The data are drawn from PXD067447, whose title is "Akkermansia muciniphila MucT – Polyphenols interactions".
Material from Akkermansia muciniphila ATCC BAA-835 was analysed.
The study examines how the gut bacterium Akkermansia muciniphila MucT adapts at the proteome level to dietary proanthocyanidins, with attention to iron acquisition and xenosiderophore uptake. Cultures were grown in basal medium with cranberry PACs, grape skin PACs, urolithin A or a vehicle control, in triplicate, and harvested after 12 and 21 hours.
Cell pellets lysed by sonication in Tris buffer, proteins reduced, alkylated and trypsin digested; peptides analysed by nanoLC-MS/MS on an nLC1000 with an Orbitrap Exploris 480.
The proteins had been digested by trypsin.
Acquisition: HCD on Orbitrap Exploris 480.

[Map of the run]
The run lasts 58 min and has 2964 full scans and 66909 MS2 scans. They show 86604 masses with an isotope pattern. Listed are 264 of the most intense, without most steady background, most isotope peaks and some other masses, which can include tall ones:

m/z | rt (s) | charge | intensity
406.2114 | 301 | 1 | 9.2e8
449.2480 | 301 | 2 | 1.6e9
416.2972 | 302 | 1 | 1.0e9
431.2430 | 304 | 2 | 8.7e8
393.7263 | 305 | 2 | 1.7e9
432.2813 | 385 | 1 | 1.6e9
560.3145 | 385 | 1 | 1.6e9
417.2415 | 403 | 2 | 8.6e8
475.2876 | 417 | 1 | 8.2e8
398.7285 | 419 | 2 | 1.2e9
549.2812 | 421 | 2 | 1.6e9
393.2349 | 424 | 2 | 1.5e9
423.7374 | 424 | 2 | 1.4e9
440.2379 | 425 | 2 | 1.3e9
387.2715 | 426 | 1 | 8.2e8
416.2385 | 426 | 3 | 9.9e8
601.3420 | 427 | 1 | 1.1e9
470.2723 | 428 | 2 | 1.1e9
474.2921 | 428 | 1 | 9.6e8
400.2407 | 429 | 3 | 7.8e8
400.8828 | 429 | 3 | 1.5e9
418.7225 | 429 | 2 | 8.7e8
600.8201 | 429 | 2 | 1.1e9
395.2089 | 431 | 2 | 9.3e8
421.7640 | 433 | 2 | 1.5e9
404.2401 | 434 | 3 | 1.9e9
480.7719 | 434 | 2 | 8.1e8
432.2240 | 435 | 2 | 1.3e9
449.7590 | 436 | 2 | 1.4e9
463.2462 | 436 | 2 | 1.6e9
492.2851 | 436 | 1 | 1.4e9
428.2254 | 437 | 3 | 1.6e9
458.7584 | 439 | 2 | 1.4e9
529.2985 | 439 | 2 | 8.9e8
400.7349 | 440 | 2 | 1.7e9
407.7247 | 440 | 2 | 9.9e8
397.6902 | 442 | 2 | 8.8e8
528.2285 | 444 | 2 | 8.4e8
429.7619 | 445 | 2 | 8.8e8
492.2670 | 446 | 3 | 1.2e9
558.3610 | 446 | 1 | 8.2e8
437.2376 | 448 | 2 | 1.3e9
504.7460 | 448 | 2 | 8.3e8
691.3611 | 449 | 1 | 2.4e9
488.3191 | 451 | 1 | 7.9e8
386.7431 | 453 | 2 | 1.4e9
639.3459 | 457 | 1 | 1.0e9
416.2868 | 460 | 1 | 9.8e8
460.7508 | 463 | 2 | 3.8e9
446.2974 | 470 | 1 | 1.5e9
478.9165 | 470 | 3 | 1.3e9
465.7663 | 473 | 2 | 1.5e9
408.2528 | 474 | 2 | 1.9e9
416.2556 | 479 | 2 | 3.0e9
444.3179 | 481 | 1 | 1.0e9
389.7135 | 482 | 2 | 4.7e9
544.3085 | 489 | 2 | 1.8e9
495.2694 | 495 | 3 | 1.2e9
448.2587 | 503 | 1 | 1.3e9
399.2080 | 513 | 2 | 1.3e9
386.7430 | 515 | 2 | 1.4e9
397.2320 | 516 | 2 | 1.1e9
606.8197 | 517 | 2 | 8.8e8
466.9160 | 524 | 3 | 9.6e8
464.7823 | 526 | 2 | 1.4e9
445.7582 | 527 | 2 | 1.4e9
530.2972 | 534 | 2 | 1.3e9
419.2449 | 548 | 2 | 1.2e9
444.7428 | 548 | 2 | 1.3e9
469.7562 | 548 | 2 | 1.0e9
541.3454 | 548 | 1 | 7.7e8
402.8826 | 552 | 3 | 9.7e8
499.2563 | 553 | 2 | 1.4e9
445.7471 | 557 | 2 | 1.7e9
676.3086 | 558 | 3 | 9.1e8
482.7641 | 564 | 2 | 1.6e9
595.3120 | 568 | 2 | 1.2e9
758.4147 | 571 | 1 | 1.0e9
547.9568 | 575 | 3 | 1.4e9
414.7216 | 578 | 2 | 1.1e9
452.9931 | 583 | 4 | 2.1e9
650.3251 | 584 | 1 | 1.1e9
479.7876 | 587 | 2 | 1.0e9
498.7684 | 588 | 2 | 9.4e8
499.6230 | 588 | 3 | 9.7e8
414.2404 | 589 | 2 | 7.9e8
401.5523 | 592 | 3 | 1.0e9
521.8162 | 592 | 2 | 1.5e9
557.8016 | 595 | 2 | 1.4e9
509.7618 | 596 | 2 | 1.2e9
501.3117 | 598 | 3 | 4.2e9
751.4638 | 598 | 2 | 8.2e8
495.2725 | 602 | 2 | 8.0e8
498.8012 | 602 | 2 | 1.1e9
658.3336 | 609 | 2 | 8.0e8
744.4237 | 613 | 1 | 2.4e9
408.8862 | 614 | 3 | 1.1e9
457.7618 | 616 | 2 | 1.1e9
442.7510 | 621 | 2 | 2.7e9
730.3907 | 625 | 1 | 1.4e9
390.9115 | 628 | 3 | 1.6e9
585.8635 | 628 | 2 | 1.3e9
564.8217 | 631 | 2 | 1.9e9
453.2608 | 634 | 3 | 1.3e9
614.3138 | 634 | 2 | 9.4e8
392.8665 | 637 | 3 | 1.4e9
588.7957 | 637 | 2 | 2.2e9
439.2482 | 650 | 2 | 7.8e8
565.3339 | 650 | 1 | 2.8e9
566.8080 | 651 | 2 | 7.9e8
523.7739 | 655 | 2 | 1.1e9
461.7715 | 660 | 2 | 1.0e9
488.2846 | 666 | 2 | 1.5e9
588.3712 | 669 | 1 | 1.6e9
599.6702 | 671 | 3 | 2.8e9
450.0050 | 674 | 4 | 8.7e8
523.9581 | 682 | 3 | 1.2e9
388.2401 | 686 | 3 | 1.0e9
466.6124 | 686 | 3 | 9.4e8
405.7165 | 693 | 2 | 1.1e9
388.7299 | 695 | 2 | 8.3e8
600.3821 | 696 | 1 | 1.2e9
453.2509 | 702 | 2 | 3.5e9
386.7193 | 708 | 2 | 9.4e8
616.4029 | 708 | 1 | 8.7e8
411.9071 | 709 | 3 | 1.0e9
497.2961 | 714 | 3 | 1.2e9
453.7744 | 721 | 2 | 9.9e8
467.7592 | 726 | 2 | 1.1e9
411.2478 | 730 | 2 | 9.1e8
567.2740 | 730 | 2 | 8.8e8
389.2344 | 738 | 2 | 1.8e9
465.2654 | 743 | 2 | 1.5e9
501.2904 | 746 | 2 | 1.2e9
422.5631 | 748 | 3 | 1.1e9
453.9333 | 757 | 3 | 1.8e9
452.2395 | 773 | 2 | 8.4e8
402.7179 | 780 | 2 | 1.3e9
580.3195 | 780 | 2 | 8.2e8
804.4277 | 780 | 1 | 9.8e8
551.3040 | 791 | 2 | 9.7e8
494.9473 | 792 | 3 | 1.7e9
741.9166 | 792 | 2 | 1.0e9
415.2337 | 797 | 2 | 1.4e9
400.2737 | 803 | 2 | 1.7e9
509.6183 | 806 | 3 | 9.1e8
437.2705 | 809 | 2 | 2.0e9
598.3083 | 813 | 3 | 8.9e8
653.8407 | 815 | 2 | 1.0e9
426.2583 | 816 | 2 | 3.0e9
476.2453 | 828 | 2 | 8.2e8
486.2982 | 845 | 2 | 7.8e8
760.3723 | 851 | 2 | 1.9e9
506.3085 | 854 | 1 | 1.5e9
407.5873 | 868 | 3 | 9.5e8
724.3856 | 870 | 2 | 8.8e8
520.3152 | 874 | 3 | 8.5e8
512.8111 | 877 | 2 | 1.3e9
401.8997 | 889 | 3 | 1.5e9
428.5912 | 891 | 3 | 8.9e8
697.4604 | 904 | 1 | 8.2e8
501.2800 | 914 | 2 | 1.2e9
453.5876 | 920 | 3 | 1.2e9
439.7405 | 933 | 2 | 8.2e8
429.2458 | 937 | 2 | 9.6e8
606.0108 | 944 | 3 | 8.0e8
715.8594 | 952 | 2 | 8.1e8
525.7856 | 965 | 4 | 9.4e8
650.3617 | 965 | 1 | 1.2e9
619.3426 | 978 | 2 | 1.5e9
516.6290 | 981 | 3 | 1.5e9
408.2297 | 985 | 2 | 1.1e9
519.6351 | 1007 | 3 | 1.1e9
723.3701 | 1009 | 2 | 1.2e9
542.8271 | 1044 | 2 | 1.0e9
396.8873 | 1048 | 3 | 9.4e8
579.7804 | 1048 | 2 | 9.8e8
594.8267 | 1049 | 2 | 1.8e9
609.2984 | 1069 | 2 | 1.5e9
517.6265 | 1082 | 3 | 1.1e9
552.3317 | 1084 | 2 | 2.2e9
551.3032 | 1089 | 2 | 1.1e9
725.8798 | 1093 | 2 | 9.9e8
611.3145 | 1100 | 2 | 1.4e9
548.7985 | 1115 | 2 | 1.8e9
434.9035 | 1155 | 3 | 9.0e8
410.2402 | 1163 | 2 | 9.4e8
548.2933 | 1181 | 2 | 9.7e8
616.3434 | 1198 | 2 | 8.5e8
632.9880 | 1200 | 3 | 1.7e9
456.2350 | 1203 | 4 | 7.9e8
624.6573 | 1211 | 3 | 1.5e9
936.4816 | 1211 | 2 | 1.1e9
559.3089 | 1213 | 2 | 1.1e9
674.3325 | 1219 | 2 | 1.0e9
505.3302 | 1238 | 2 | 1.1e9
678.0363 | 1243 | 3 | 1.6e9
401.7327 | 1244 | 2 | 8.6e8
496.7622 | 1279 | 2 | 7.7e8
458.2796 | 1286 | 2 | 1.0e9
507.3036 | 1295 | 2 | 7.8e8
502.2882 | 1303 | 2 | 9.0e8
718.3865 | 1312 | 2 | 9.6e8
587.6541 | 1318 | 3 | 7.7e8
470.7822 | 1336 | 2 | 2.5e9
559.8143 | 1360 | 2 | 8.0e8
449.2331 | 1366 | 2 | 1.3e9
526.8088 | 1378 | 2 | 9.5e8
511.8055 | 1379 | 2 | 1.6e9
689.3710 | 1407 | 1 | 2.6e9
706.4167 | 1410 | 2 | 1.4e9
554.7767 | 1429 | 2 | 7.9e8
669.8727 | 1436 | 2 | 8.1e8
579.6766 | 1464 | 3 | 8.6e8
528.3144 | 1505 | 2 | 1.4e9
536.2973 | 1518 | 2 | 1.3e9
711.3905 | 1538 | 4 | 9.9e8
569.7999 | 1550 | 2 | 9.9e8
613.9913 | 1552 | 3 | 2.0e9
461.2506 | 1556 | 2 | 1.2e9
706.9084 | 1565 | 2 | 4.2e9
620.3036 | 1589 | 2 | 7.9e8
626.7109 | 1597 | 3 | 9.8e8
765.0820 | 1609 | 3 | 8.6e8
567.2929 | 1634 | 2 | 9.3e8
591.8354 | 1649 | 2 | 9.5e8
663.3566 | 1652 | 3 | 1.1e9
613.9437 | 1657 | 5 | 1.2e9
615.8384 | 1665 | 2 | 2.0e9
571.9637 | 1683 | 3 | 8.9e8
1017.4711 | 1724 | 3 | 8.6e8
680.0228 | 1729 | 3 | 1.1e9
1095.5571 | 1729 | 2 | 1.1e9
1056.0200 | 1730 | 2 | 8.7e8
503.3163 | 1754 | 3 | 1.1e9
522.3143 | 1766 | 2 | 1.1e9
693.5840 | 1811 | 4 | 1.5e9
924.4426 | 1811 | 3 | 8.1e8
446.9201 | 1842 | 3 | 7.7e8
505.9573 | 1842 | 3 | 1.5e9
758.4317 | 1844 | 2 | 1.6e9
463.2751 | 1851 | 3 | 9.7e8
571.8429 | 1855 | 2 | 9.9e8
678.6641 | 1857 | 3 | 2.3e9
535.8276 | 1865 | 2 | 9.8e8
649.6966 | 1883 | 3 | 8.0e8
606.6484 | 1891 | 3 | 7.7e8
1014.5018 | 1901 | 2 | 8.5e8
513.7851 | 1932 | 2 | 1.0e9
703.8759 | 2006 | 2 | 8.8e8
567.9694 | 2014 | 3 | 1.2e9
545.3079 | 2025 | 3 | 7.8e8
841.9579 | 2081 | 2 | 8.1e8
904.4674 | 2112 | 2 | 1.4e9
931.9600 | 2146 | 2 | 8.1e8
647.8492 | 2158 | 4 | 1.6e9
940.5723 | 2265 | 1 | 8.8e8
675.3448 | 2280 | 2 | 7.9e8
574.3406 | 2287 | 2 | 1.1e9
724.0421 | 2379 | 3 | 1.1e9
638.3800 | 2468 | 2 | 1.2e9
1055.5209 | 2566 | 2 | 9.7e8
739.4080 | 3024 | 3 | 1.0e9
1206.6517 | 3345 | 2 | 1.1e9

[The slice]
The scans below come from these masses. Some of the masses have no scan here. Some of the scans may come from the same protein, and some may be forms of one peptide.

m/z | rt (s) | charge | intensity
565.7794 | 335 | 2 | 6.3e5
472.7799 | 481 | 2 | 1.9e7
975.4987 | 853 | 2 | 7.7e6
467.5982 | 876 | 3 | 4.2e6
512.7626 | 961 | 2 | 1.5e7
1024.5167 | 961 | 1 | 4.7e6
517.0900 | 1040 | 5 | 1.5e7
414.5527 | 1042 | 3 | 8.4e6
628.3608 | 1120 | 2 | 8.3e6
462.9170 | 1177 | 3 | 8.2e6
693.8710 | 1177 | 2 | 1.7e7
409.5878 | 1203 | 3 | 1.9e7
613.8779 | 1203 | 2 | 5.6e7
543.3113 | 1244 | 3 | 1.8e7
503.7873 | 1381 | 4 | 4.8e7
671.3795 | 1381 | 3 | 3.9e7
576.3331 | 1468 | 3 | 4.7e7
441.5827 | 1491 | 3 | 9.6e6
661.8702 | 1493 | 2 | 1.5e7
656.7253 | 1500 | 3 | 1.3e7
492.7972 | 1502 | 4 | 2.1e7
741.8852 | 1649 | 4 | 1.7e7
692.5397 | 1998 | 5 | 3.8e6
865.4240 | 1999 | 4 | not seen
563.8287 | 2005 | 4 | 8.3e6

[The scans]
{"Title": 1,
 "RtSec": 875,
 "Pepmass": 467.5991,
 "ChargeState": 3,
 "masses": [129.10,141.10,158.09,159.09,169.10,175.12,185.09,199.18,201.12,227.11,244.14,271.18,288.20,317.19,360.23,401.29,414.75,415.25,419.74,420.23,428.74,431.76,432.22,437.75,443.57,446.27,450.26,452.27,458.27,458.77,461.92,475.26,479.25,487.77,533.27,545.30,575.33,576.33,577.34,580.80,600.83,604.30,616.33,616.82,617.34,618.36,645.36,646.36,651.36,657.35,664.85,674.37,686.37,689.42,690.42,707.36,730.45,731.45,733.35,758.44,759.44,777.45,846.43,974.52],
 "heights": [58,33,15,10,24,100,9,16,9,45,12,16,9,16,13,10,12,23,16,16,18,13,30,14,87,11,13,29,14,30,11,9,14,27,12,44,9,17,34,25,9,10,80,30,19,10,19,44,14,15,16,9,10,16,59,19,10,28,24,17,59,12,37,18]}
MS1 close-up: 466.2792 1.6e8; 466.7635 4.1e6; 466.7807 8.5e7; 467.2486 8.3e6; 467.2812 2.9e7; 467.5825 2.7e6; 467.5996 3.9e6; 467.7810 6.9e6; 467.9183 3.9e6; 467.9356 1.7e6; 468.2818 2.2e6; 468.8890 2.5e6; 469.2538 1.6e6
Match: VTRWNKALDAAR
Reliability: very high
From: Peptidyl-prolyl cis-trans isomerase (Amuc_0949, B2UQP6)
Labelled peaks:
y1-NH3: 158.09
Imm-W: 159.09
y1: 175.12
b2: 201.12
y3: 317.19
b7-H2O^2: 419.74
b7-NH3^2: 420.23
b7^2: 428.74
y4: 432.22
precursor-NH3^3: 461.92
y5: 545.30
y10^2: 600.83
y6: 616.33
y11^2: 651.36
b5: 657.35
Probably mixed in: APAWKLEEDGKR, 3+, precursor 467.25. Ions: b2 169.10, y3 360.23, y4 475.26, y5 604.30, y7 846.43, y8 974.52

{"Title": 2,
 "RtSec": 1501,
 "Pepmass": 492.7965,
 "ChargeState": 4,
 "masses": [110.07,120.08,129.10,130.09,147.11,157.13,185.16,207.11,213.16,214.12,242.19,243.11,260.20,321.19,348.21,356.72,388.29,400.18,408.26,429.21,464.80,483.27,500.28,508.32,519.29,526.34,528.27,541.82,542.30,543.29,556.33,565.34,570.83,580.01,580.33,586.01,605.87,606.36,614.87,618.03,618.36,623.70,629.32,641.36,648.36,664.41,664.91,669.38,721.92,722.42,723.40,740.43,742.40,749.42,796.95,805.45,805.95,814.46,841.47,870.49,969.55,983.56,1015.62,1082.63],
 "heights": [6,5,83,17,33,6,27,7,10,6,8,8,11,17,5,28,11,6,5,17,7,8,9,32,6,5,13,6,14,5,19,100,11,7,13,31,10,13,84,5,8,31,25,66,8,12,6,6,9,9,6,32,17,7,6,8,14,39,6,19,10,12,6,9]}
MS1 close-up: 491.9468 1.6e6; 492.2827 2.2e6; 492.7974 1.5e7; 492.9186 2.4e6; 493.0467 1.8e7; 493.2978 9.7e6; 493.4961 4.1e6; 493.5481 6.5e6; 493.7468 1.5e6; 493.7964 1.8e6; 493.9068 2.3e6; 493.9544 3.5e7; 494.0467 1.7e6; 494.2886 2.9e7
Match: VLKGQDVVNSIVRGDKIK
Reliability: very high
From: Peptidyl-prolyl cis-trans isomerase (Amuc_0949, B2UQP6)
Labelled peaks:
y1-H2O: 129.10
y1-NH3: 130.09
y1: 147.11
a2: 185.16
b2: 213.16
int VN: 214.12
y2-H2O: 242.19
y2: 260.20
b6^2: 321.19
y3: 388.29
int GQDV: 400.18
y7^2: 408.26
int KGQD: 429.21
y8^2: 464.80
y9^2: 508.32
b5: 526.34
y10-H2O^2: 556.33
y10^2: 565.34
y16^3: 586.01
y11-H2O^2: 605.87
y11-NH3^2: 606.36
y11^2: 614.87
y17^3: 623.70
b6: 641.36
y12^2: 664.41
y13^2: 721.92
b7-H2O: 722.42
b7-NH3: 723.40
b7: 740.43
y15-H2O^2: 805.45
y15-NH3^2: 805.95
y15^2: 814.46
y9: 1015.62

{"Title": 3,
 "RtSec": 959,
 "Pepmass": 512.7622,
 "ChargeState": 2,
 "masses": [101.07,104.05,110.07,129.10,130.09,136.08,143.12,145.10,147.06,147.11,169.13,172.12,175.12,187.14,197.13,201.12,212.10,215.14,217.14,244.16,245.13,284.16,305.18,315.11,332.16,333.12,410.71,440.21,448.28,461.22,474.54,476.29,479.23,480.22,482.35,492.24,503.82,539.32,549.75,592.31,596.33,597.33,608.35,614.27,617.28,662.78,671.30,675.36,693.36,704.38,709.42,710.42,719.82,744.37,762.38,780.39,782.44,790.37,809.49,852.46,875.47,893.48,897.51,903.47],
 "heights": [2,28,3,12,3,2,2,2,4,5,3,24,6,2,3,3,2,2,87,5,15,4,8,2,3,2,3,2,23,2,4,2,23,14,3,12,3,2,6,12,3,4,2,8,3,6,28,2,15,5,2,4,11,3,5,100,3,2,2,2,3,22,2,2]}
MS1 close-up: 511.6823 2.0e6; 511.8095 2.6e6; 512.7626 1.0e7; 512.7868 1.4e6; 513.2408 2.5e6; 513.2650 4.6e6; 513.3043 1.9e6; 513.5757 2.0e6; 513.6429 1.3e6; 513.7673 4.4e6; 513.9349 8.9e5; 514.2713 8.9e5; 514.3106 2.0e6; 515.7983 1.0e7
Match: MLSTIC(+71.04)SAK
Reliability: high
From: Fucosyltransferase C-terminal domain-containing protein (Amuc_0762, B2UQ63)
Labelled peaks:
Imm-M: 104.05
y1-H2O: 129.10
y1-NH3: 130.09
y1: 147.11
int TI-CO: 187.14
int TI-H2O: 197.13
y2-NH3: 201.12
int TI: 215.14
a2: 217.14
b2: 245.13
y3: 305.18
int C(+71.04)SA-H2O: 315.11
b3: 332.16
int C(+71.04)SA: 333.12
y4-H2O: 461.22
y4: 479.23
y5: 592.31
y6: 693.36
y7-H2O: 762.38
y7: 780.39
y8-H2O: 875.47
y8: 893.48

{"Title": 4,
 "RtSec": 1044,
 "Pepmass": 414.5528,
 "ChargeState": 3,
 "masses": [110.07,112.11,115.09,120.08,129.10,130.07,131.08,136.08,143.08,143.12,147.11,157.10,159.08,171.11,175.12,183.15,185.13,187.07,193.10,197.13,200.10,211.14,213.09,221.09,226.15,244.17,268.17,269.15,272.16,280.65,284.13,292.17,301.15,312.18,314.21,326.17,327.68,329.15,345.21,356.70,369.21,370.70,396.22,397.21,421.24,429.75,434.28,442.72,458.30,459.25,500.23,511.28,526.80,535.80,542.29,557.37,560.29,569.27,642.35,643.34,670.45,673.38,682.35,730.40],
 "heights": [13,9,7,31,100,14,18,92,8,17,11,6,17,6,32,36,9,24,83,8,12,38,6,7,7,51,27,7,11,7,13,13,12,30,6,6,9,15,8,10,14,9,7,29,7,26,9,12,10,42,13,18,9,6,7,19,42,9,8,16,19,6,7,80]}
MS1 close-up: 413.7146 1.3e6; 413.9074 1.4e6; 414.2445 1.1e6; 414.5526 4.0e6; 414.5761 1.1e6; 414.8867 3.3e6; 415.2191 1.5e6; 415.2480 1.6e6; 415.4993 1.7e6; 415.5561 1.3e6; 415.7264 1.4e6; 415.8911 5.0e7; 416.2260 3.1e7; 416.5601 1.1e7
Match: GYYKGITFHR
Reliability: very high
From: Peptidyl-prolyl cis-trans isomerase (Amuc_0949, B2UQP6)
Labelled peaks:
Imm-H: 110.07
Imm-F: 120.08
Imm-Y: 136.08
int GI-CO: 143.12
int GI: 171.11
y1: 175.12
a2: 193.10
b2: 221.09
int GIT: 272.16
y4^2: 280.65
int YK: 292.17
y2: 312.18
y6-H2O^2: 356.70
y7-NH3^2: 421.24
y7^2: 429.75
y3: 459.25
y8^2: 511.28
y4: 560.29
b5: 569.27
y5: 673.38
b6: 682.35
y6: 730.40

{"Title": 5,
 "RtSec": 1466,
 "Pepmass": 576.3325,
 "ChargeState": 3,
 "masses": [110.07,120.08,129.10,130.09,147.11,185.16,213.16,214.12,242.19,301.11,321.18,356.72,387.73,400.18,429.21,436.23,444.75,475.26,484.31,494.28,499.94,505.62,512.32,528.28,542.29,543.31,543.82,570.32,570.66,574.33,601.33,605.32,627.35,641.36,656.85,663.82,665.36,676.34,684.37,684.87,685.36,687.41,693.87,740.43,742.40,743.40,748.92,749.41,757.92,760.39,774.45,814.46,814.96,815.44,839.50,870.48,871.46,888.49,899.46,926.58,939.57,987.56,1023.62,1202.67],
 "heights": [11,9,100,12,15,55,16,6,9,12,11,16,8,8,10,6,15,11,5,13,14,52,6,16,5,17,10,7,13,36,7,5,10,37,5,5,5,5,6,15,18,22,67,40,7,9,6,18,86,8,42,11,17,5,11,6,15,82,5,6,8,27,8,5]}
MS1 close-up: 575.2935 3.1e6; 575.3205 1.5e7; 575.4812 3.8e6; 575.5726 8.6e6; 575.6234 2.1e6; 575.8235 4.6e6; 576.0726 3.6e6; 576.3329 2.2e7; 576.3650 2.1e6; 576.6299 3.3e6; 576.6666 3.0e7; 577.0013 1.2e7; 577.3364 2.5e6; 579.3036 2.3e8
Compared with scan 2, the neutral mass is about 241.18 Da lighter. The peaks in common include that scan's b2, b6, b6^2, b7 and y1. Moved by the same mass, divided by the ion's charge: that scan's y9 to 774.45 (y7 here), y9^2 to 387.73 (y7^2 here), y10^2 to 444.75 (y8^2 here), y11^2 to 494.28 (y9^2 here), y12^2 to 543.82 (y10^2 here).
Match: VLKGQDVVNSIVRGDK
Reliability: very high
From: Peptidyl-prolyl cis-trans isomerase (Amuc_0949, B2UQP6)
Labelled peaks:
y1-H2O: 129.10
y1-NH3: 130.09
y1: 147.11
a2: 185.16
b2: 213.16
int VN: 214.12
int LK: 242.19
int GQD: 301.11
b6^2: 321.18
y7^2: 387.73
int GQDV: 400.18
int KGQD: 429.21
y8-NH3^2: 436.23
y8^2: 444.75
y4: 475.26
y9^2: 494.28
y14^3: 505.62
y15^3: 543.31
y10^2: 543.82
precursor-NH3^3: 570.66
y5: 574.33
y11^2: 601.33
b6: 641.36
y12-NH3^2: 656.85
y12^2: 665.36
y13-H2O^2: 684.87
y13-NH3^2: 685.36
y6: 687.41
y13^2: 693.87
b7: 740.43
y14-H2O^2: 748.92
y14-NH3^2: 749.41
y14^2: 757.92
y7: 774.45
y15^2: 814.46
y15^2+i: 814.96
b8: 839.50
y8-H2O: 870.48
y8-NH3: 871.46
y8: 888.49
y9: 987.56

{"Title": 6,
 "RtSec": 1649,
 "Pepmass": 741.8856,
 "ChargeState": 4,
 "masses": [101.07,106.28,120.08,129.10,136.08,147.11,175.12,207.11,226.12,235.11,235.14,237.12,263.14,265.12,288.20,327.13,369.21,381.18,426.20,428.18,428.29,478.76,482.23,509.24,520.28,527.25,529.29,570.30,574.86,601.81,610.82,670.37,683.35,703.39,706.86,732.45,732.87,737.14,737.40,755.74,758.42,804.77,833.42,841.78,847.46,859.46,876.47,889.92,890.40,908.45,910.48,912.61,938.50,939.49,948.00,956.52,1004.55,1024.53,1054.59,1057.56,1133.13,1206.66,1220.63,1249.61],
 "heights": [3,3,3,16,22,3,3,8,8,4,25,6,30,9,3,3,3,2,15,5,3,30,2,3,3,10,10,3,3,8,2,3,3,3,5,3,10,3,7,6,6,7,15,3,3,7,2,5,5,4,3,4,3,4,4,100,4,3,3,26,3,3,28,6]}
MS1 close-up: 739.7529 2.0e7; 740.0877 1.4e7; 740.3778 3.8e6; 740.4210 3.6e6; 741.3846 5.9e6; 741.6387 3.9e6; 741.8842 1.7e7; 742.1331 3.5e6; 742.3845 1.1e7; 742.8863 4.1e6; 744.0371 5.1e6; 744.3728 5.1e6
Match: AYTSQ(+0.98)FGTVLTTHSIRDLPHPGHTLGR isolated at M+1
Reliability: low
Also possible: AYTSQFGTVLTTHSIRDLPHPGHTLGR isolated at M+2, low
Either deamidation, or the instrument picked a heavier isotope.
From: Fucosyltransferase C-terminal domain-containing protein (Amuc_0762, B2UQ63), if the peptide is right
Labelled peaks for the leading candidate:
Imm-F: 120.08
Imm-Y: 136.08
y1: 175.12
a2: 207.11
b2: 235.11
y7^2: 369.21
precursor-H2O^4: 737.14
y7: 737.40
y21^3: 755.74
y22^3: 804.77
y25^3: 910.48
y17-NH3^2: 939.49
y17^2: 948.00
y18^2: 1004.55
y21^2: 1133.13
y22^2: 1206.66

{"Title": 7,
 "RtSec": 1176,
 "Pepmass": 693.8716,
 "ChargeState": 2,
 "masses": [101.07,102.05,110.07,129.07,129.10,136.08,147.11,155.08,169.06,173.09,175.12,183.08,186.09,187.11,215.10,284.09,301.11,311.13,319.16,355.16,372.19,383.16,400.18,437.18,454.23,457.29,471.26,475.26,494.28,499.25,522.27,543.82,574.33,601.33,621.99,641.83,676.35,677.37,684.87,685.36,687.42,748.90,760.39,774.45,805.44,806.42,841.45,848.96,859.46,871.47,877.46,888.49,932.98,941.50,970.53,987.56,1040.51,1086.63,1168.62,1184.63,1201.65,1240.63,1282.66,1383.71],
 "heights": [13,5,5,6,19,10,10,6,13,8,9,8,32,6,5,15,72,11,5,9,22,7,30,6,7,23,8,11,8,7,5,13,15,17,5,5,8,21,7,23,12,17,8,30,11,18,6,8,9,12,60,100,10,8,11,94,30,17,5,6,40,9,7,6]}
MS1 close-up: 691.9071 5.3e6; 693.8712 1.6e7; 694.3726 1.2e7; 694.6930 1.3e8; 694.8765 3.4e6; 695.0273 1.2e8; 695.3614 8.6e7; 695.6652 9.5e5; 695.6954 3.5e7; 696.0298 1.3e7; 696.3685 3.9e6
Compared with scan 5, the neutral mass is about 340.25 Da lighter. Recurring here: scan 5's y5, y6, y7, y8, y9, y9^2, y10^2 and y11^2. Moved by the same mass: scan 5's b6 to 301.11 (b3 here), b7 to 400.18 (b4 here), b8 to 499.25 (b5 here).
Match: GQDVVNSIVRGDK
Reliability: very high
From: Peptidyl-prolyl cis-trans isomerase (Amuc_0949, B2UQP6)
Labelled peaks:
Imm-Q: 101.07
y1-H2O: 129.10
y1: 147.11
b2-NH3: 169.06
b2: 186.09
int DV-CO: 187.11
int DV: 215.10
b3-NH3: 284.09
b3: 301.11
y3: 319.16
a4: 372.19
b4-NH3: 383.16
b4: 400.18
a5: 471.26
y4: 475.26
y9^2: 494.28
b5: 499.25
y10^2: 543.82
y5: 574.33
y11^2: 601.33
precursor-H2O^2: 684.87
precursor-NH3^2: 685.36
y6: 687.42
y7: 774.45
y8-NH3: 871.47
y8: 888.49
y9-NH3: 970.53
y9: 987.56
y10: 1086.63
y11-NH3: 1184.63
y11: 1201.65
b12: 1240.63
Probably mixed in: EAQGSLLTNKYAEGYPGKR, 3+, precursor 694.69. Ions: y1 175.12, y4 457.29, y6 677.37, y7 806.42, y9 1040.51, y10 1168.62, y11 1282.66, y12 1383.71

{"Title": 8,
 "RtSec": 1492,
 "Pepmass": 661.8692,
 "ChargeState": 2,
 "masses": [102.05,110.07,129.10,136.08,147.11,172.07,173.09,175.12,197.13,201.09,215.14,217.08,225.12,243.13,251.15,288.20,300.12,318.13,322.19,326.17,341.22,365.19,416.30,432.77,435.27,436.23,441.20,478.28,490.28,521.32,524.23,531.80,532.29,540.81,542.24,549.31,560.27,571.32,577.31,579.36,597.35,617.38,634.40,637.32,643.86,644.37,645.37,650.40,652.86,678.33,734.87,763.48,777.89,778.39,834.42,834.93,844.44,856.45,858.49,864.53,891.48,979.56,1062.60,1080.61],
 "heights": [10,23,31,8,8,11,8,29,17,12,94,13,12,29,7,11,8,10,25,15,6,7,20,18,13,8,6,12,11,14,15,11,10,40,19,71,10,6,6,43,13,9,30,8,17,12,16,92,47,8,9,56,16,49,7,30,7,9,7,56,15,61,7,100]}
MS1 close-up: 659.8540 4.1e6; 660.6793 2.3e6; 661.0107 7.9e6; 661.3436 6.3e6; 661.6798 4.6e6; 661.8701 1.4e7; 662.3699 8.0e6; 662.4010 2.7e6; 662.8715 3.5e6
Match: ELTDTLAYKIR
Reliability: very high
From: Fucosyltransferase C-terminal domain-containing protein (Amuc_0762, B2UQ63)
Labelled peaks:
a1: 102.05
Imm-Y: 136.08
y1: 175.12
a2: 215.14
int TD: 217.08
b2-H2O: 225.12
b2: 243.13
y2: 288.20
int TDT-H2O: 300.12
int TDT: 318.13
b3-H2O: 326.17
y3: 416.30
y7^2: 432.77
b4-H2O: 441.20
y8^2: 490.28
y9-H2O^2: 531.80
y9-NH3^2: 532.29
y9^2: 540.81
b5-H2O: 542.24
y4: 579.36
y10^2: 597.35
y5: 650.40
precursor-H2O^2: 652.86
y6: 763.48
y7: 864.53
y8: 979.56
y9-H2O: 1062.60
y9: 1080.61

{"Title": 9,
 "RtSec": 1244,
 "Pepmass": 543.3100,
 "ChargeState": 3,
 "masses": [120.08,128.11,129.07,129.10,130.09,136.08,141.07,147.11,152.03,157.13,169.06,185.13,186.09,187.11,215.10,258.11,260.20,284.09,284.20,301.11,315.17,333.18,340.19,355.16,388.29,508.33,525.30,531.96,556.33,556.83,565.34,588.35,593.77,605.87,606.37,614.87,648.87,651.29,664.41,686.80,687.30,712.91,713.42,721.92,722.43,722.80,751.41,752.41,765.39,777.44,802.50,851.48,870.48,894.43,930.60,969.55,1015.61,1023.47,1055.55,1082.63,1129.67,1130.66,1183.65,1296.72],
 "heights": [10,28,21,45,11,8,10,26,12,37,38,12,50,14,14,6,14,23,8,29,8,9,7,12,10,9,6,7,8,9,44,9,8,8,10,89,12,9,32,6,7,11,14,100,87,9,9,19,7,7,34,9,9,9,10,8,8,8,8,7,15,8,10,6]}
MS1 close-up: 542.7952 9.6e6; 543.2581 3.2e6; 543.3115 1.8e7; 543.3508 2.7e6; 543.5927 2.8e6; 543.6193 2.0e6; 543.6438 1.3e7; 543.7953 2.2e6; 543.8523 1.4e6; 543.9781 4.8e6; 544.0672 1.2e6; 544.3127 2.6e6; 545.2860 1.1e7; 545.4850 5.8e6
Compared with scan 7, this peptide measures about 241.18 Da heavier. Shared peaks include scan 7's b2, b3 and y1. Moved by the same mass, divided by the ion's charge: scan 7's y8 to 1129.67 (y10 here), y9^2 to 614.87 (y11^2 here), y10^2 to 664.41 (y12^2 here), y11^2 to 721.92 (y13^2 here).
Match: GQDVVNSIVRGDKIK
Reliability: very high
From: Peptidyl-prolyl cis-trans isomerase (Amuc_0949, B2UQP6)
Labelled peaks:
y1-H2O: 129.10
y1-NH3: 130.09
y1: 147.11
b2-NH3: 169.06
b2: 186.09
int DV-CO: 187.11
int DV: 215.10
y2: 260.20
b3-NH3: 284.09
b3: 301.11
int NSI: 315.17
y3: 388.29
y10-H2O^2: 556.33
y10-H2O^2+i: 556.83
y10^2: 565.34
y11-H2O^2: 605.87
y11-H2O^2+i: 606.37
y11^2: 614.87
y12^2: 664.41
y13-H2O^2: 712.91
y13-H2O^2+i: 713.42
y13^2: 721.92
y14-NH3^2: 777.44
y10: 1129.67

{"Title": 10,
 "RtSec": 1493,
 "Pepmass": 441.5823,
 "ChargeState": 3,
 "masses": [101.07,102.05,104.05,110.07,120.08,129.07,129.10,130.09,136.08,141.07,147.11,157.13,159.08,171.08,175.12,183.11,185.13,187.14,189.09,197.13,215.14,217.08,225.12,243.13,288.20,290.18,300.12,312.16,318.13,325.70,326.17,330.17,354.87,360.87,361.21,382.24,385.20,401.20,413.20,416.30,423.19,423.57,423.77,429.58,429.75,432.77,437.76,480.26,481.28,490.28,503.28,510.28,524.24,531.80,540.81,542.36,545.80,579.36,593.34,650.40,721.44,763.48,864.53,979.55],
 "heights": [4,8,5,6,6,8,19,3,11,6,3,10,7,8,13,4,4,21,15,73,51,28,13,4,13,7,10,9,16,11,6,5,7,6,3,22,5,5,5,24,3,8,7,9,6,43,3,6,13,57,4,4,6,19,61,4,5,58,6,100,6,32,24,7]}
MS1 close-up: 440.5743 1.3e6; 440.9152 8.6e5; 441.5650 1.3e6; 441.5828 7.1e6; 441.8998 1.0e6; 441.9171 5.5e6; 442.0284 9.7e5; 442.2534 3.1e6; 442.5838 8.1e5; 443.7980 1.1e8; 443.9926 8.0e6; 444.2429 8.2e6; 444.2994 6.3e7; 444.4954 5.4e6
The same neutral mass as scan 8, in a different charge state and at about the same time. Recurring here: that scan's y4, y5, y6, y7, y7^2, y8, y8^2 and y9^2.
Match: ELTDTLAYKIR
Reliability: very high
From: Fucosyltransferase C-terminal domain-containing protein (Amuc_0762, B2UQ63)
Labelled peaks:
a1: 102.05
Imm-Y: 136.08
int LA-CO: 157.13
y1: 175.12
int LA: 185.13
int TD-CO: 189.09
a2: 215.14
int TD: 217.08
b2-H2O: 225.12
b2: 243.13
y2: 288.20
y4^2: 290.18
int TDT-H2O: 300.12
int LTD-H2O: 312.16
int TDT: 318.13
y5^2: 325.70
int LTD: 330.17
y9^3: 360.87
y6^2: 382.24
int DTLA: 401.20
y3: 416.30
y7-H2O^2: 423.77
y7^2: 432.77
y8-H2O^2: 481.28
y8^2: 490.28
y9-H2O^2: 531.80
y9^2: 540.81
y4: 579.36
y5: 650.40
y6: 763.48
y7: 864.53
y8: 979.55

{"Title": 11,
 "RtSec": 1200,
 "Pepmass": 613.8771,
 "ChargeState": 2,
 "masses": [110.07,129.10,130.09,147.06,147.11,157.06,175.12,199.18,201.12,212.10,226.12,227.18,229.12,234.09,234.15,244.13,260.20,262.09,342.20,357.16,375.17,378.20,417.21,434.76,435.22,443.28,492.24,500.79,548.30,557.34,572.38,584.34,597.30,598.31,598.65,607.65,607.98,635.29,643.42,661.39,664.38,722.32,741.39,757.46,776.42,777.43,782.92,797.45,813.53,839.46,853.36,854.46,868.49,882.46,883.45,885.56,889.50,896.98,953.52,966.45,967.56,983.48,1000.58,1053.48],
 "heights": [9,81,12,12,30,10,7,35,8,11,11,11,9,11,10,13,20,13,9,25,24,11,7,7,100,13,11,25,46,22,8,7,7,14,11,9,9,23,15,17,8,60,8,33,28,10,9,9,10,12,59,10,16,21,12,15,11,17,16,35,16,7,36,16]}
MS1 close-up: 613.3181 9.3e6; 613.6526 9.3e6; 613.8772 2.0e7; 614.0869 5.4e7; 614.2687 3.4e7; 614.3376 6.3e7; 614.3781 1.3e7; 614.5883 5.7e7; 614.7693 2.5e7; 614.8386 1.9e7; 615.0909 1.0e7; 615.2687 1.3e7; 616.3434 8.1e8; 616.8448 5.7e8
Match: ILDKNAAAAVLK
Reliability: very high
From: Peptidyl-prolyl cis-trans isomerase (Amuc_0949, B2UQP6)
Labelled peaks:
y1-H2O: 129.10
y1-NH3: 130.09
y1: 147.11
a2: 199.18
b2: 227.18
y2: 260.20
b3: 342.20
b9^2: 434.76
y9^2: 443.28
y10^2: 500.79
y11^2: 557.34
y6: 572.38
b5: 584.34
y7: 643.42
y8: 757.46
b8: 797.45
b9: 868.49
y9: 885.56
b10: 967.56
y10: 1000.58

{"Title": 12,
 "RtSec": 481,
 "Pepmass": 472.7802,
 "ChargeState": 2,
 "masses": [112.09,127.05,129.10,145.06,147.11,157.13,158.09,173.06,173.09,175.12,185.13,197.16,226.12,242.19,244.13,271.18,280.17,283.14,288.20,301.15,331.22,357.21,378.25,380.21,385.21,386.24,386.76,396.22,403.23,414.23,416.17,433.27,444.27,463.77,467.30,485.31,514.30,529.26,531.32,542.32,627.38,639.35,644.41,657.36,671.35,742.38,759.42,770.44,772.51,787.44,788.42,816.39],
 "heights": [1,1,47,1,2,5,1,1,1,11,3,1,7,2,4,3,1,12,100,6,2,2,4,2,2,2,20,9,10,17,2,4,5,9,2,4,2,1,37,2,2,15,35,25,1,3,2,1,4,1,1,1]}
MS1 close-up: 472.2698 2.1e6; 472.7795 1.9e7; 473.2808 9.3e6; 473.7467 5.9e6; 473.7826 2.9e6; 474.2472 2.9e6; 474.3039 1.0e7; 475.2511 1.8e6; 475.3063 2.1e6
Match: GDKIKDIR
Reliability: very high
From: Peptidyl-prolyl cis-trans isomerase (Amuc_0949, B2UQP6)
Labelled peaks:
Imm-R-NH3: 112.09
a2: 145.06
y1-NH3: 158.09
b2: 173.06
y1: 175.12
int KI: 242.19
int DK: 244.13
y2-NH3: 271.18
b3-H2O: 283.14
y2: 288.20
b3: 301.15
int DKI: 357.21
y6-NH3^2: 378.25
y6^2: 386.76
b4-H2O: 396.22
y3: 403.23
b4: 414.23
y7^2: 444.27
precursor-H2O^2: 463.77
int DKIK: 485.31
y4-NH3: 514.30
y4: 531.32
y5-NH3: 627.38
b6-H2O: 639.35
y5: 644.41
b6: 657.36
b7: 770.44
y6: 772.51

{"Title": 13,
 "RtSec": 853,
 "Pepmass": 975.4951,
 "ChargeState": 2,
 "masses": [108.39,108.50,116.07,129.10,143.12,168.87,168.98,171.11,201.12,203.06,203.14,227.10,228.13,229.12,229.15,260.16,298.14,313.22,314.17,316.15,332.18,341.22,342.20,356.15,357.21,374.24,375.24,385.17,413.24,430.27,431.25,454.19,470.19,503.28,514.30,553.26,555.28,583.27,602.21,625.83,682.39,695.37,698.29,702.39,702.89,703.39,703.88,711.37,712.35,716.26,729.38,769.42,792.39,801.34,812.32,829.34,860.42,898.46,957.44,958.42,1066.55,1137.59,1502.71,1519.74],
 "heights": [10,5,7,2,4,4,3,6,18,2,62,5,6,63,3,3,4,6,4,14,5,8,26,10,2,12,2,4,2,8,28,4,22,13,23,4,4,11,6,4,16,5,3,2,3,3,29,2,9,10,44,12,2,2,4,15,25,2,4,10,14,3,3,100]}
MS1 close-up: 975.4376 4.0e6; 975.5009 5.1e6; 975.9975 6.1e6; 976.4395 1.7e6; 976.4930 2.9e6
Match: no peptide assigned

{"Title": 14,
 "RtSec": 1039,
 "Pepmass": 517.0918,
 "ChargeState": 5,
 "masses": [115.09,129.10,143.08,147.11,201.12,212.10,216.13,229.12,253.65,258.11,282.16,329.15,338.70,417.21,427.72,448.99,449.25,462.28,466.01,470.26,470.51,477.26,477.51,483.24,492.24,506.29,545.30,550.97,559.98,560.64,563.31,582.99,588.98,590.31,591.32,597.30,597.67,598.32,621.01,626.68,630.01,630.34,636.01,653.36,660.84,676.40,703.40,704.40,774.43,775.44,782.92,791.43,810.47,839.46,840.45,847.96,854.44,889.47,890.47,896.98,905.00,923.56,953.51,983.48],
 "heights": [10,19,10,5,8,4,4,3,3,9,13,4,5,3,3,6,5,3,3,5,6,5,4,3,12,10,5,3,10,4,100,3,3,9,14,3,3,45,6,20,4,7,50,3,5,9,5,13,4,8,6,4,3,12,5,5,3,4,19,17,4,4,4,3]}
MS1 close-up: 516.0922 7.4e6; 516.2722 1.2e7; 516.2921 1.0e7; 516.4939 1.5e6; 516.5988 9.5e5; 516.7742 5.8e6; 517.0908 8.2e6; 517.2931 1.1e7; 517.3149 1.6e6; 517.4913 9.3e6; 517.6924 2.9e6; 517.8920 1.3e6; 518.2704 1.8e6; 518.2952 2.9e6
Match: not identified

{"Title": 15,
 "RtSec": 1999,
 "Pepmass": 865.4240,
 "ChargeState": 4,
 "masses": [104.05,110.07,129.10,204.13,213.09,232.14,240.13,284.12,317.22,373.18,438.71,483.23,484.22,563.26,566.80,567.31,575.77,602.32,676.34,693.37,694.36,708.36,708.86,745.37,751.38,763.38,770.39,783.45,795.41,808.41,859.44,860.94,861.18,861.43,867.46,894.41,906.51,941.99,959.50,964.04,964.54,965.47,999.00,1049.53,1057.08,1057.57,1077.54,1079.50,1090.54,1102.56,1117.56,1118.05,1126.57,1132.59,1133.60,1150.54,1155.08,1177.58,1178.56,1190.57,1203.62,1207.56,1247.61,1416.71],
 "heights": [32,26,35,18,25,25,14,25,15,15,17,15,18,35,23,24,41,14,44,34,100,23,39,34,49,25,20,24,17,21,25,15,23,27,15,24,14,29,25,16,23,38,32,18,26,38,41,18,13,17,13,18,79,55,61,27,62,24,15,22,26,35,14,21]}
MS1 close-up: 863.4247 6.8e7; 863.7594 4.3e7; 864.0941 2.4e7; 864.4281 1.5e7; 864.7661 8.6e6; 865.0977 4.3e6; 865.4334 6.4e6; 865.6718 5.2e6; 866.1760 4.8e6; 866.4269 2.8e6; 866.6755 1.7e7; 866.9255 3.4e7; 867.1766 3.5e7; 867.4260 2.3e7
Match: HDGPGVLSMANAGPGTNGSQFFITHVATPHLDGR
Reliability: high
From: Peptidyl-prolyl cis-trans isomerase (Amuc_0949, B2UQP6)
Labelled peaks:
Imm-M: 104.05
Imm-H: 110.07
y2: 232.14
b8-H2O^2: 373.18
b9-H2O^2: 438.71
b10^2: 483.23
b6: 563.26
b12^2: 575.77
y11^2: 602.32
b7: 676.34
y6: 694.36
b8-H2O: 745.37
y21^3: 751.38
b8: 763.38
y22^3: 770.39
y7: 795.41
y15-H2O^2: 860.94
y15-NH3^2: 861.43
b9: 894.41
y17^2: 941.99
y18^2: 999.00
y19^2: 1049.53
b11: 1079.50
y10: 1102.56
y21-H2O^2: 1117.56
y21-NH3^2: 1118.05
y21^2: 1126.57
b12: 1150.54
y22^2: 1155.08
y23^2: 1190.57
y11: 1203.62
b13: 1207.56
y24^2: 1247.61

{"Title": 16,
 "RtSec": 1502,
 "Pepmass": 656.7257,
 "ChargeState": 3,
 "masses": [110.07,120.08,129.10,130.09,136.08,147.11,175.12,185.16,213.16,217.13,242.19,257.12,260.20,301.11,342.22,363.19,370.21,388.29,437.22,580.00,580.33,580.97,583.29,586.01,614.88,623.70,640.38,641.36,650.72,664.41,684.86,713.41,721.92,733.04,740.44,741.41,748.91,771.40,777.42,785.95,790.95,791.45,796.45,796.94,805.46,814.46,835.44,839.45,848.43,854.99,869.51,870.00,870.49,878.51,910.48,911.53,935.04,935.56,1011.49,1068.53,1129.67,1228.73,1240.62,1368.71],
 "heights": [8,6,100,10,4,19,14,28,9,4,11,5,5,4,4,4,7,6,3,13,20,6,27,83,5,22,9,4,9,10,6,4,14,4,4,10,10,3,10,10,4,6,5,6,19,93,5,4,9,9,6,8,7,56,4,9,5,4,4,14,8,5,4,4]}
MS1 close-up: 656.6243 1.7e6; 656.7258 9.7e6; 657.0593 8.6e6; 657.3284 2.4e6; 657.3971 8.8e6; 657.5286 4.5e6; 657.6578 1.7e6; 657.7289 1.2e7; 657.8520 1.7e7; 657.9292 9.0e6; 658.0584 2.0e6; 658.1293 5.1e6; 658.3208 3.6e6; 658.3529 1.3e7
The same neutral mass as scan 2, in a different charge state and at about the same time. Recurring here: that scan's y2, y3, y11^2, y12^2, y13^2, y15^2, y16^3 and y17^3.
Match: VLKGQDVVNSIVRGDKIK
Reliability: very high
From: Peptidyl-prolyl cis-trans isomerase (Amuc_0949, B2UQP6)
Labelled peaks:
y1-H2O: 129.10
y1-NH3: 130.09
y1: 147.11
a2: 185.16
b2: 213.16
y2-H2O: 242.19
y2: 260.20
int GQD: 301.11
y3: 388.29
y16^3: 586.01
y11^2: 614.88
y17^3: 623.70
b6: 641.36
precursor-H2O^3: 650.72
y12^2: 664.41
y13-NH3^2: 713.41
y13^2: 721.92
b7: 740.44
y14^2: 785.95
b15^2: 790.95
b15^2+i: 791.45
y15-H2O^2: 805.46
y15^2: 814.46
b16^2: 854.99
y16-H2O^2: 869.51
y16-NH3^2: 870.00
y16^2: 878.51
b17^2: 911.53
y17^2: 935.04
y10: 1129.67
y11: 1228.73

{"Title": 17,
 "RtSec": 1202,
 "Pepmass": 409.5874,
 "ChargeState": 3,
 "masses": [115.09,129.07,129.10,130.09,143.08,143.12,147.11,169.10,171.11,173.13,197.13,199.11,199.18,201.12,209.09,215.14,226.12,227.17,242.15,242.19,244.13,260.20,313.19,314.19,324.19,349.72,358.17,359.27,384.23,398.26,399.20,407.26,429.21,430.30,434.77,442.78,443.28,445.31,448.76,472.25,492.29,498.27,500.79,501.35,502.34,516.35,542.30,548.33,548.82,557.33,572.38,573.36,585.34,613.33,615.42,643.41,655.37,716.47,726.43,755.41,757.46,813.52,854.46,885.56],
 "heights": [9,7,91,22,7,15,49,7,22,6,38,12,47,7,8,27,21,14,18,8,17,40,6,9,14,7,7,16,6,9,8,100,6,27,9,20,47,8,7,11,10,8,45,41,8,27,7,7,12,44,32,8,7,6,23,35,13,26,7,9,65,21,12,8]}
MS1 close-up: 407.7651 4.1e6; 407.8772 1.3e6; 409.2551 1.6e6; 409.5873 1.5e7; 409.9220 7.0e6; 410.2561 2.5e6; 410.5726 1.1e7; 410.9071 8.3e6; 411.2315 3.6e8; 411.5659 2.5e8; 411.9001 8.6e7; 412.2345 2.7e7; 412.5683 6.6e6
The same neutral mass as scan 11, at another charge and at about the same time. Shared peaks include that scan's y1, y2, y6, y7, y8, y9^2, y10^2 and y11^2.
Match: ILDKNAAAAVLK
Reliability: very high
From: Peptidyl-prolyl cis-trans isomerase (Amuc_0949, B2UQP6)
Labelled peaks:
int AA-CO: 115.09
y1-H2O: 129.10
y1-NH3: 130.09
int AA: 143.08
int AV-CO: 143.12
y1: 147.11
int AV: 171.11
a2: 199.18
b2: 227.17
int AAV: 242.15
y2-H2O: 242.19
int DK: 244.13
y2: 260.20
int AAAV: 313.19
b3-H2O: 324.19
int DKN: 358.17
y3: 359.27
int DKNA: 429.21
y4: 430.30
y9-NH3^2: 434.77
y9^2: 443.28
y10^2: 500.79
y11-H2O^2: 548.33
y11-NH3^2: 548.82
y11^2: 557.33
y6: 572.38
y7: 643.41
b6: 655.37
y8: 757.46
Probably mixed in: EIVAPTVAGLKK, 3+, precursor 409.26. Ions: y4 445.31, y5 516.35, y6 615.42, y7 716.47, y8 813.52

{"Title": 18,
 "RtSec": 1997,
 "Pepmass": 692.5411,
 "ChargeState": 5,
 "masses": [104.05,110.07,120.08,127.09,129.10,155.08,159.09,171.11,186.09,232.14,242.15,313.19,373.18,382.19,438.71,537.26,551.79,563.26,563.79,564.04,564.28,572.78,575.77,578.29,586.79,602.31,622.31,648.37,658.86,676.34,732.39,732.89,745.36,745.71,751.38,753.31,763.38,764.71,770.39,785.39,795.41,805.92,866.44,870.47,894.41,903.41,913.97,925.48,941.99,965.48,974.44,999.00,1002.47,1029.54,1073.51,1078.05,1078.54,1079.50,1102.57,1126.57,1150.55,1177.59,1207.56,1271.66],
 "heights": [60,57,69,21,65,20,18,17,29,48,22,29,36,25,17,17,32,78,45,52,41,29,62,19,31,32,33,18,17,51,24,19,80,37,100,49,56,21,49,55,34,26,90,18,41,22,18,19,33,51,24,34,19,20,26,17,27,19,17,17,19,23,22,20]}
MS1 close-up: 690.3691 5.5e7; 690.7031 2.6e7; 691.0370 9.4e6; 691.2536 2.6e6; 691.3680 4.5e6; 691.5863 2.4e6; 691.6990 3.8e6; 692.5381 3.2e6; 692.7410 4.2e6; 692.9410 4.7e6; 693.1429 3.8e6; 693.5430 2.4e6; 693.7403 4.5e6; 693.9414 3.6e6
The same neutral mass as scan 15, at another charge and at about the same time. Shared peaks include that scan's y7, y10, y11^2, y17^2, y18^2, y21^2, y21^3 and y22^3.
Match: HDGPGVLSMANAGPGTNGSQFFITHVATPHLDGR
Reliability: very high
From: Peptidyl-prolyl cis-trans isomerase (Amuc_0949, B2UQP6)
Labelled peaks:
Imm-M: 104.05
Imm-H: 110.07
Imm-F: 120.08
int GP-CO: 127.09
int GP: 155.08
int VA: 171.11
int AN: 186.09
y2: 232.14
b8-H2O^2: 373.18
b8^2: 382.19
b9-H2O^2: 438.71
y10^2: 551.79
b6: 563.26
b12^2: 575.77
y11^2: 602.31
y12^2: 658.86
b7: 676.34
y13^2: 732.39
b8-H2O: 745.36
y21^3: 751.38
b8: 763.38
y22^3: 770.39
y7: 795.41
y14^2: 805.92
y8: 866.44
b9: 894.41
y17^2: 941.99
y18^2: 999.00
y20^2: 1078.05
y20^2+i: 1078.54
b11: 1079.50
y10: 1102.57
y21^2: 1126.57
b12: 1150.55
b13: 1207.56

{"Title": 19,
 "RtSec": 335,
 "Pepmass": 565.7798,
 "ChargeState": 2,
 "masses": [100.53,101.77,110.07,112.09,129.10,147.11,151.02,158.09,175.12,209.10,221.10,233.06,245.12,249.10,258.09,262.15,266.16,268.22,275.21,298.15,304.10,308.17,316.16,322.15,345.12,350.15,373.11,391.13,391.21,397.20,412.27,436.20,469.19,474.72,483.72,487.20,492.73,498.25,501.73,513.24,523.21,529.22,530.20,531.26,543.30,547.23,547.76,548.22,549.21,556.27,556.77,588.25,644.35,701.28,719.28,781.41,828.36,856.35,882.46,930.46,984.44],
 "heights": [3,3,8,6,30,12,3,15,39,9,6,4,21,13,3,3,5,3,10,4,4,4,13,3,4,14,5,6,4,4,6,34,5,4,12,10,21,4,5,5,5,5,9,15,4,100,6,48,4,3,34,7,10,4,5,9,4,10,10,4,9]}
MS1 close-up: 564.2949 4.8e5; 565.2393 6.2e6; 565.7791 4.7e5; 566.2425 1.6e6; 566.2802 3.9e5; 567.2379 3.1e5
Match: (-17.03)-QHTHTMHKK
Reliability: very high
From: Fucosyltransferase C-terminal domain-containing protein (Amuc_0762, B2UQ63)
Labelled peaks:
Imm-H: 110.07
y1-H2O: 129.10
y1: 147.11
a2: 221.10
b2: 249.10
y2: 275.21
a3: 322.15
b3: 350.15
y6^2: 391.21
int MHK: 397.20
y3: 412.27
b4-H2O: 469.19
b8-H2O^2: 483.72
b4: 487.20
b8^2: 492.73
int TMHK: 498.25
y4: 543.30
precursor-H2O^2: 556.77
b5: 588.25
y5: 644.35
b6-H2O: 701.28
b6: 719.28
y6: 781.41
a7: 828.36
b7: 856.35
y7: 882.46
b8: 984.44

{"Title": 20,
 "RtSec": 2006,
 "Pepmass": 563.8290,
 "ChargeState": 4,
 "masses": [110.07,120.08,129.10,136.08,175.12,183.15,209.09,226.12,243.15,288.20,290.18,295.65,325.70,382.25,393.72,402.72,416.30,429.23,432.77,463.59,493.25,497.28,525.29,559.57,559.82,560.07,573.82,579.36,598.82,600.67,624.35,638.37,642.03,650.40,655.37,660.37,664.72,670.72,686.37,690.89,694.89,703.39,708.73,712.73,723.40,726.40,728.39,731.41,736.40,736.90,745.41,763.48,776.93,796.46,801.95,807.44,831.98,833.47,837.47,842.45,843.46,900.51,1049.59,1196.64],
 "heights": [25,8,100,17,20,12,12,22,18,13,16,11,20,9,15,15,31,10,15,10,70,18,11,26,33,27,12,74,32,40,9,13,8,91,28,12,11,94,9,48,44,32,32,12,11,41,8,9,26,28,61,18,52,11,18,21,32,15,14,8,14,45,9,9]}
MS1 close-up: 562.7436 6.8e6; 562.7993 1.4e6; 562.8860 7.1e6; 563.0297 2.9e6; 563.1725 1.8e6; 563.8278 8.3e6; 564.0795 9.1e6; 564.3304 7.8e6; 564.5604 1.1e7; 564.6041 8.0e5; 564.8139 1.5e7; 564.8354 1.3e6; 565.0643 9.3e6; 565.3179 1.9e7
Compared with scan 10, this peptide measures about 929.56 Da heavier. The peaks in common include scan 10's y3, y4, y4^2, y5, y5^2, y6, y6^2 and y7^2. Moved by the same mass, divided by the ion's charge: that scan's y9^3 to 670.72 (y17^3 here).
Match: KNPLHALRELTDTLAYKIR
Reliability: very high
From: Fucosyltransferase C-terminal domain-containing protein (Amuc_0762, B2UQ63)
Labelled peaks:
Imm-H: 110.07
Imm-Y: 136.08
y1: 175.12
b2-NH3: 226.12
b2: 243.15
y2: 288.20
y4^2: 290.18
y5^2: 325.70
y6^2: 382.25
y3: 416.30
y7^2: 432.77
b12^3: 463.59
b13^3: 497.28
precursor-NH3^4: 559.57
precursor-NH3^4+i: 559.82
precursor-NH3^4+2i: 560.07
y4: 579.36
y15^3: 600.67
y16^3: 638.37
y5: 650.40
y17^3: 670.72
b12-NH3^2: 686.37
b12^2: 694.89
y18^3: 708.73
y12-NH3^2: 731.41
b13-H2O^2: 736.40
b13-NH3^2: 736.90
b13^2: 745.41
y6: 763.48
y13^2: 796.46
b14^2: 801.95
y14^2: 831.98
b15^2: 837.47
y15^2: 900.51

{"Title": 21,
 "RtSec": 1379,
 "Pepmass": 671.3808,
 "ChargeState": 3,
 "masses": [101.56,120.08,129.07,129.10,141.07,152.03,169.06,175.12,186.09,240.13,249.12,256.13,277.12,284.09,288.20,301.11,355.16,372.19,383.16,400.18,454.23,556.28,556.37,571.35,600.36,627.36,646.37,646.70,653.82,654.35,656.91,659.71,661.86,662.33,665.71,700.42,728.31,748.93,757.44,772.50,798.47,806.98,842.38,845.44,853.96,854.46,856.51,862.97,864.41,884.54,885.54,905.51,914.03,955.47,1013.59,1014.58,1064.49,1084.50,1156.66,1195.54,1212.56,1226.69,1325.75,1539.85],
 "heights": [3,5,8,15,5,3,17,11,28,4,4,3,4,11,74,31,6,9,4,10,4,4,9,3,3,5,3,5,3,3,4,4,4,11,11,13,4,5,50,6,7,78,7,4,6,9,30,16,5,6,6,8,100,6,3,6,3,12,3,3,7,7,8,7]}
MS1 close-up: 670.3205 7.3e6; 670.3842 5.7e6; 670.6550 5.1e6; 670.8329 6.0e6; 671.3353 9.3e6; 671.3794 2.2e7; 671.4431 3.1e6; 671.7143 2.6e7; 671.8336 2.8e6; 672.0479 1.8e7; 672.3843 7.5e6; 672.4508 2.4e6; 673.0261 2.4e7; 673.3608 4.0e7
Compared with scan 9, the neutral mass is about 384.21 Da heavier. Recurring here: that scan's b2 and b3. Moved by the same mass, divided by the ion's charge: that scan's y3 to 772.50 (y6 here), y10^2 to 757.44 (y13^2 here), y11^2 to 806.98 (y14^2 here), y12^2 to 856.51 (y15^2 here), y13^2 to 914.03 (y16^2 here).
Match: GQDVVNSIVRGDKIKDIR
Reliability: very high
From: Peptidyl-prolyl cis-trans isomerase (Amuc_0949, B2UQP6)
Labelled peaks:
b2-NH3: 169.06
y1: 175.12
b2: 186.09
b3-NH3: 284.09
y2: 288.20
b3: 301.11
a4: 372.19
b4-NH3: 383.16
b4: 400.18
y15^3: 571.35
y10^2: 600.36
y11^2: 656.91
precursor-NH3^3: 665.71
y12^2: 700.42
y13-NH3^2: 748.93
y13^2: 757.44
y6: 772.50
y14-NH3^2: 798.47
y14^2: 806.98
b16-H2O^2: 853.96
b16-NH3^2: 854.46
y15^2: 856.51
b16^2: 862.97
y16-NH3^2: 905.51
y16^2: 914.03
Probably mixed in: KQELNGDFFSR, 2+, precursor 670.83. Ions: y7 842.38, y8 955.47, y9 1084.50, y10 1212.56

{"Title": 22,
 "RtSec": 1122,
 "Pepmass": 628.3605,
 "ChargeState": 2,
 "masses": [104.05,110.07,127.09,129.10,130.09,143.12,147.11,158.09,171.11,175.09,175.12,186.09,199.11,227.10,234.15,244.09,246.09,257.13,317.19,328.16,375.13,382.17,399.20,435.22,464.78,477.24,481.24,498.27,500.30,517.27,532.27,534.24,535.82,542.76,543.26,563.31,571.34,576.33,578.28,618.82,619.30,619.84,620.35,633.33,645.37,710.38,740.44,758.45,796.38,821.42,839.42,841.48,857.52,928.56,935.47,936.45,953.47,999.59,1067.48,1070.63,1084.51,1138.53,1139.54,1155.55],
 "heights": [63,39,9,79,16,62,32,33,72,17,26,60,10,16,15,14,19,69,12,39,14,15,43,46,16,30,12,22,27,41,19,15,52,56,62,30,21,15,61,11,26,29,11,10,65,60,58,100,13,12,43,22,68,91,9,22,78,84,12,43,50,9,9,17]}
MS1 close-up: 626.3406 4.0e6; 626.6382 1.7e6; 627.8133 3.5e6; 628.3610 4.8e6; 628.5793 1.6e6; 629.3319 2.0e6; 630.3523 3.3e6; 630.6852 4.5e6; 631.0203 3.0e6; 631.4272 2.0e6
Match: NAAAAVLKAEAAR
Reliability: very high
From: Peptidyl-prolyl cis-trans isomerase (Amuc_0949, B2UQP6)
Labelled peaks:
int AV-CO: 143.12
a2: 158.09
int AV: 171.11
y1: 175.12
b2: 186.09
b3: 257.13
y3: 317.19
b4: 328.16
b5-NH3: 382.17
b5: 399.20
y9^2: 464.78
b6-NH3: 481.24
b6: 498.27
y10^2: 500.30
y5: 517.27
y11^2: 535.82
y12^2: 571.34
y6: 645.37
y7-H2O: 740.44
y7: 758.45
y8: 857.52
y9: 928.56
y10: 999.59
y11: 1070.63

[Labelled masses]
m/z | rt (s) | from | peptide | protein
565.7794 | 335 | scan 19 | (-17.03)-QHTHTMHKK | Fucosyltransferase C-terminal domain-containing protein (B2UQ63)
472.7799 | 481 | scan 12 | GDKIKDIR | Peptidyl-prolyl cis-trans isomerase (B2UQP6)
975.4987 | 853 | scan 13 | unlabelled | -
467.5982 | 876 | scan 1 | VTRWNKALDAAR | Peptidyl-prolyl cis-trans isomerase (B2UQP6)
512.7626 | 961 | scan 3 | MLSTIC(+71.04)SAK | Fucosyltransferase C-terminal domain-containing protein (B2UQ63)
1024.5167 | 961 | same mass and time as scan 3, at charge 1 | MLSTIC(+71.04)SAK | Fucosyltransferase C-terminal domain-containing protein (B2UQ63)
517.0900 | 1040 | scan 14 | unlabelled | -
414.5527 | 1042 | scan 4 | GYYKGITFHR | Peptidyl-prolyl cis-trans isomerase (B2UQP6)
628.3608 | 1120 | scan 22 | NAAAAVLKAEAAR | Peptidyl-prolyl cis-trans isomerase (B2UQP6)
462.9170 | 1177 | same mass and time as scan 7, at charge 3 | GQDVVNSIVRGDK | Peptidyl-prolyl cis-trans isomerase (B2UQP6)
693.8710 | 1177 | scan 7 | GQDVVNSIVRGDK | Peptidyl-prolyl cis-trans isomerase (B2UQP6)
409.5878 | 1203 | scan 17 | ILDKNAAAAVLK | Peptidyl-prolyl cis-trans isomerase (B2UQP6)
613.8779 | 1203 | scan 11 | ILDKNAAAAVLK | Peptidyl-prolyl cis-trans isomerase (B2UQP6)
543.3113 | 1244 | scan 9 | GQDVVNSIVRGDKIK | Peptidyl-prolyl cis-trans isomerase (B2UQP6)
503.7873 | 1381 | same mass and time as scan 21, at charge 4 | GQDVVNSIVRGDKIKDIR | Peptidyl-prolyl cis-trans isomerase (B2UQP6)
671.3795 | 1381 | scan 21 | GQDVVNSIVRGDKIKDIR | Peptidyl-prolyl cis-trans isomerase (B2UQP6)
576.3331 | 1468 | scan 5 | VLKGQDVVNSIVRGDK | Peptidyl-prolyl cis-trans isomerase (B2UQP6)
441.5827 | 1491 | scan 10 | ELTDTLAYKIR | Fucosyltransferase C-terminal domain-containing protein (B2UQ63)
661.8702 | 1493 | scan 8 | ELTDTLAYKIR | Fucosyltransferase C-terminal domain-containing protein (B2UQ63)
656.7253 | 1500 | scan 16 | VLKGQDVVNSIVRGDKIK | Peptidyl-prolyl cis-trans isomerase (B2UQP6)
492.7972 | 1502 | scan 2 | VLKGQDVVNSIVRGDKIK | Peptidyl-prolyl cis-trans isomerase (B2UQP6)
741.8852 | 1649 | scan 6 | AYTSQ(+0.98)FGTVLTTHSIRDLPHPGHTLGR isolated at M+1 (only a guess) | Fucosyltransferase C-terminal domain-containing protein (B2UQ63), if the peptide is right
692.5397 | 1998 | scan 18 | HDGPGVLSMANAGPGTNGSQFFITHVATPHLDGR | Peptidyl-prolyl cis-trans isomerase (B2UQP6)
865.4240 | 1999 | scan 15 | HDGPGVLSMANAGPGTNGSQFFITHVATPHLDGR | Peptidyl-prolyl cis-trans isomerase (B2UQP6)
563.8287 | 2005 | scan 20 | KNPLHALRELTDTLAYKIR | Fucosyltransferase C-terminal domain-containing protein (B2UQ63)

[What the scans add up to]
- Scans 1, 2, 4, 5, 7, 9, 11, 12, 15, 16, 17, 18, 21 and 22: 11 peptides of Peptidyl-prolyl cis-trans isomerase (Amuc_0949, B2UQP6). These scans cover residues 65-74, 108-141 and 148-197 of its 197 residues.
- Scans 3, 8, 10, 19 and 20: 4 peptides of Fucosyltransferase C-terminal domain-containing protein (Amuc_0762, B2UQ63). These scans cover residues 141-158 and 314-332 of its 343 residues. Scan 6 may belong here too.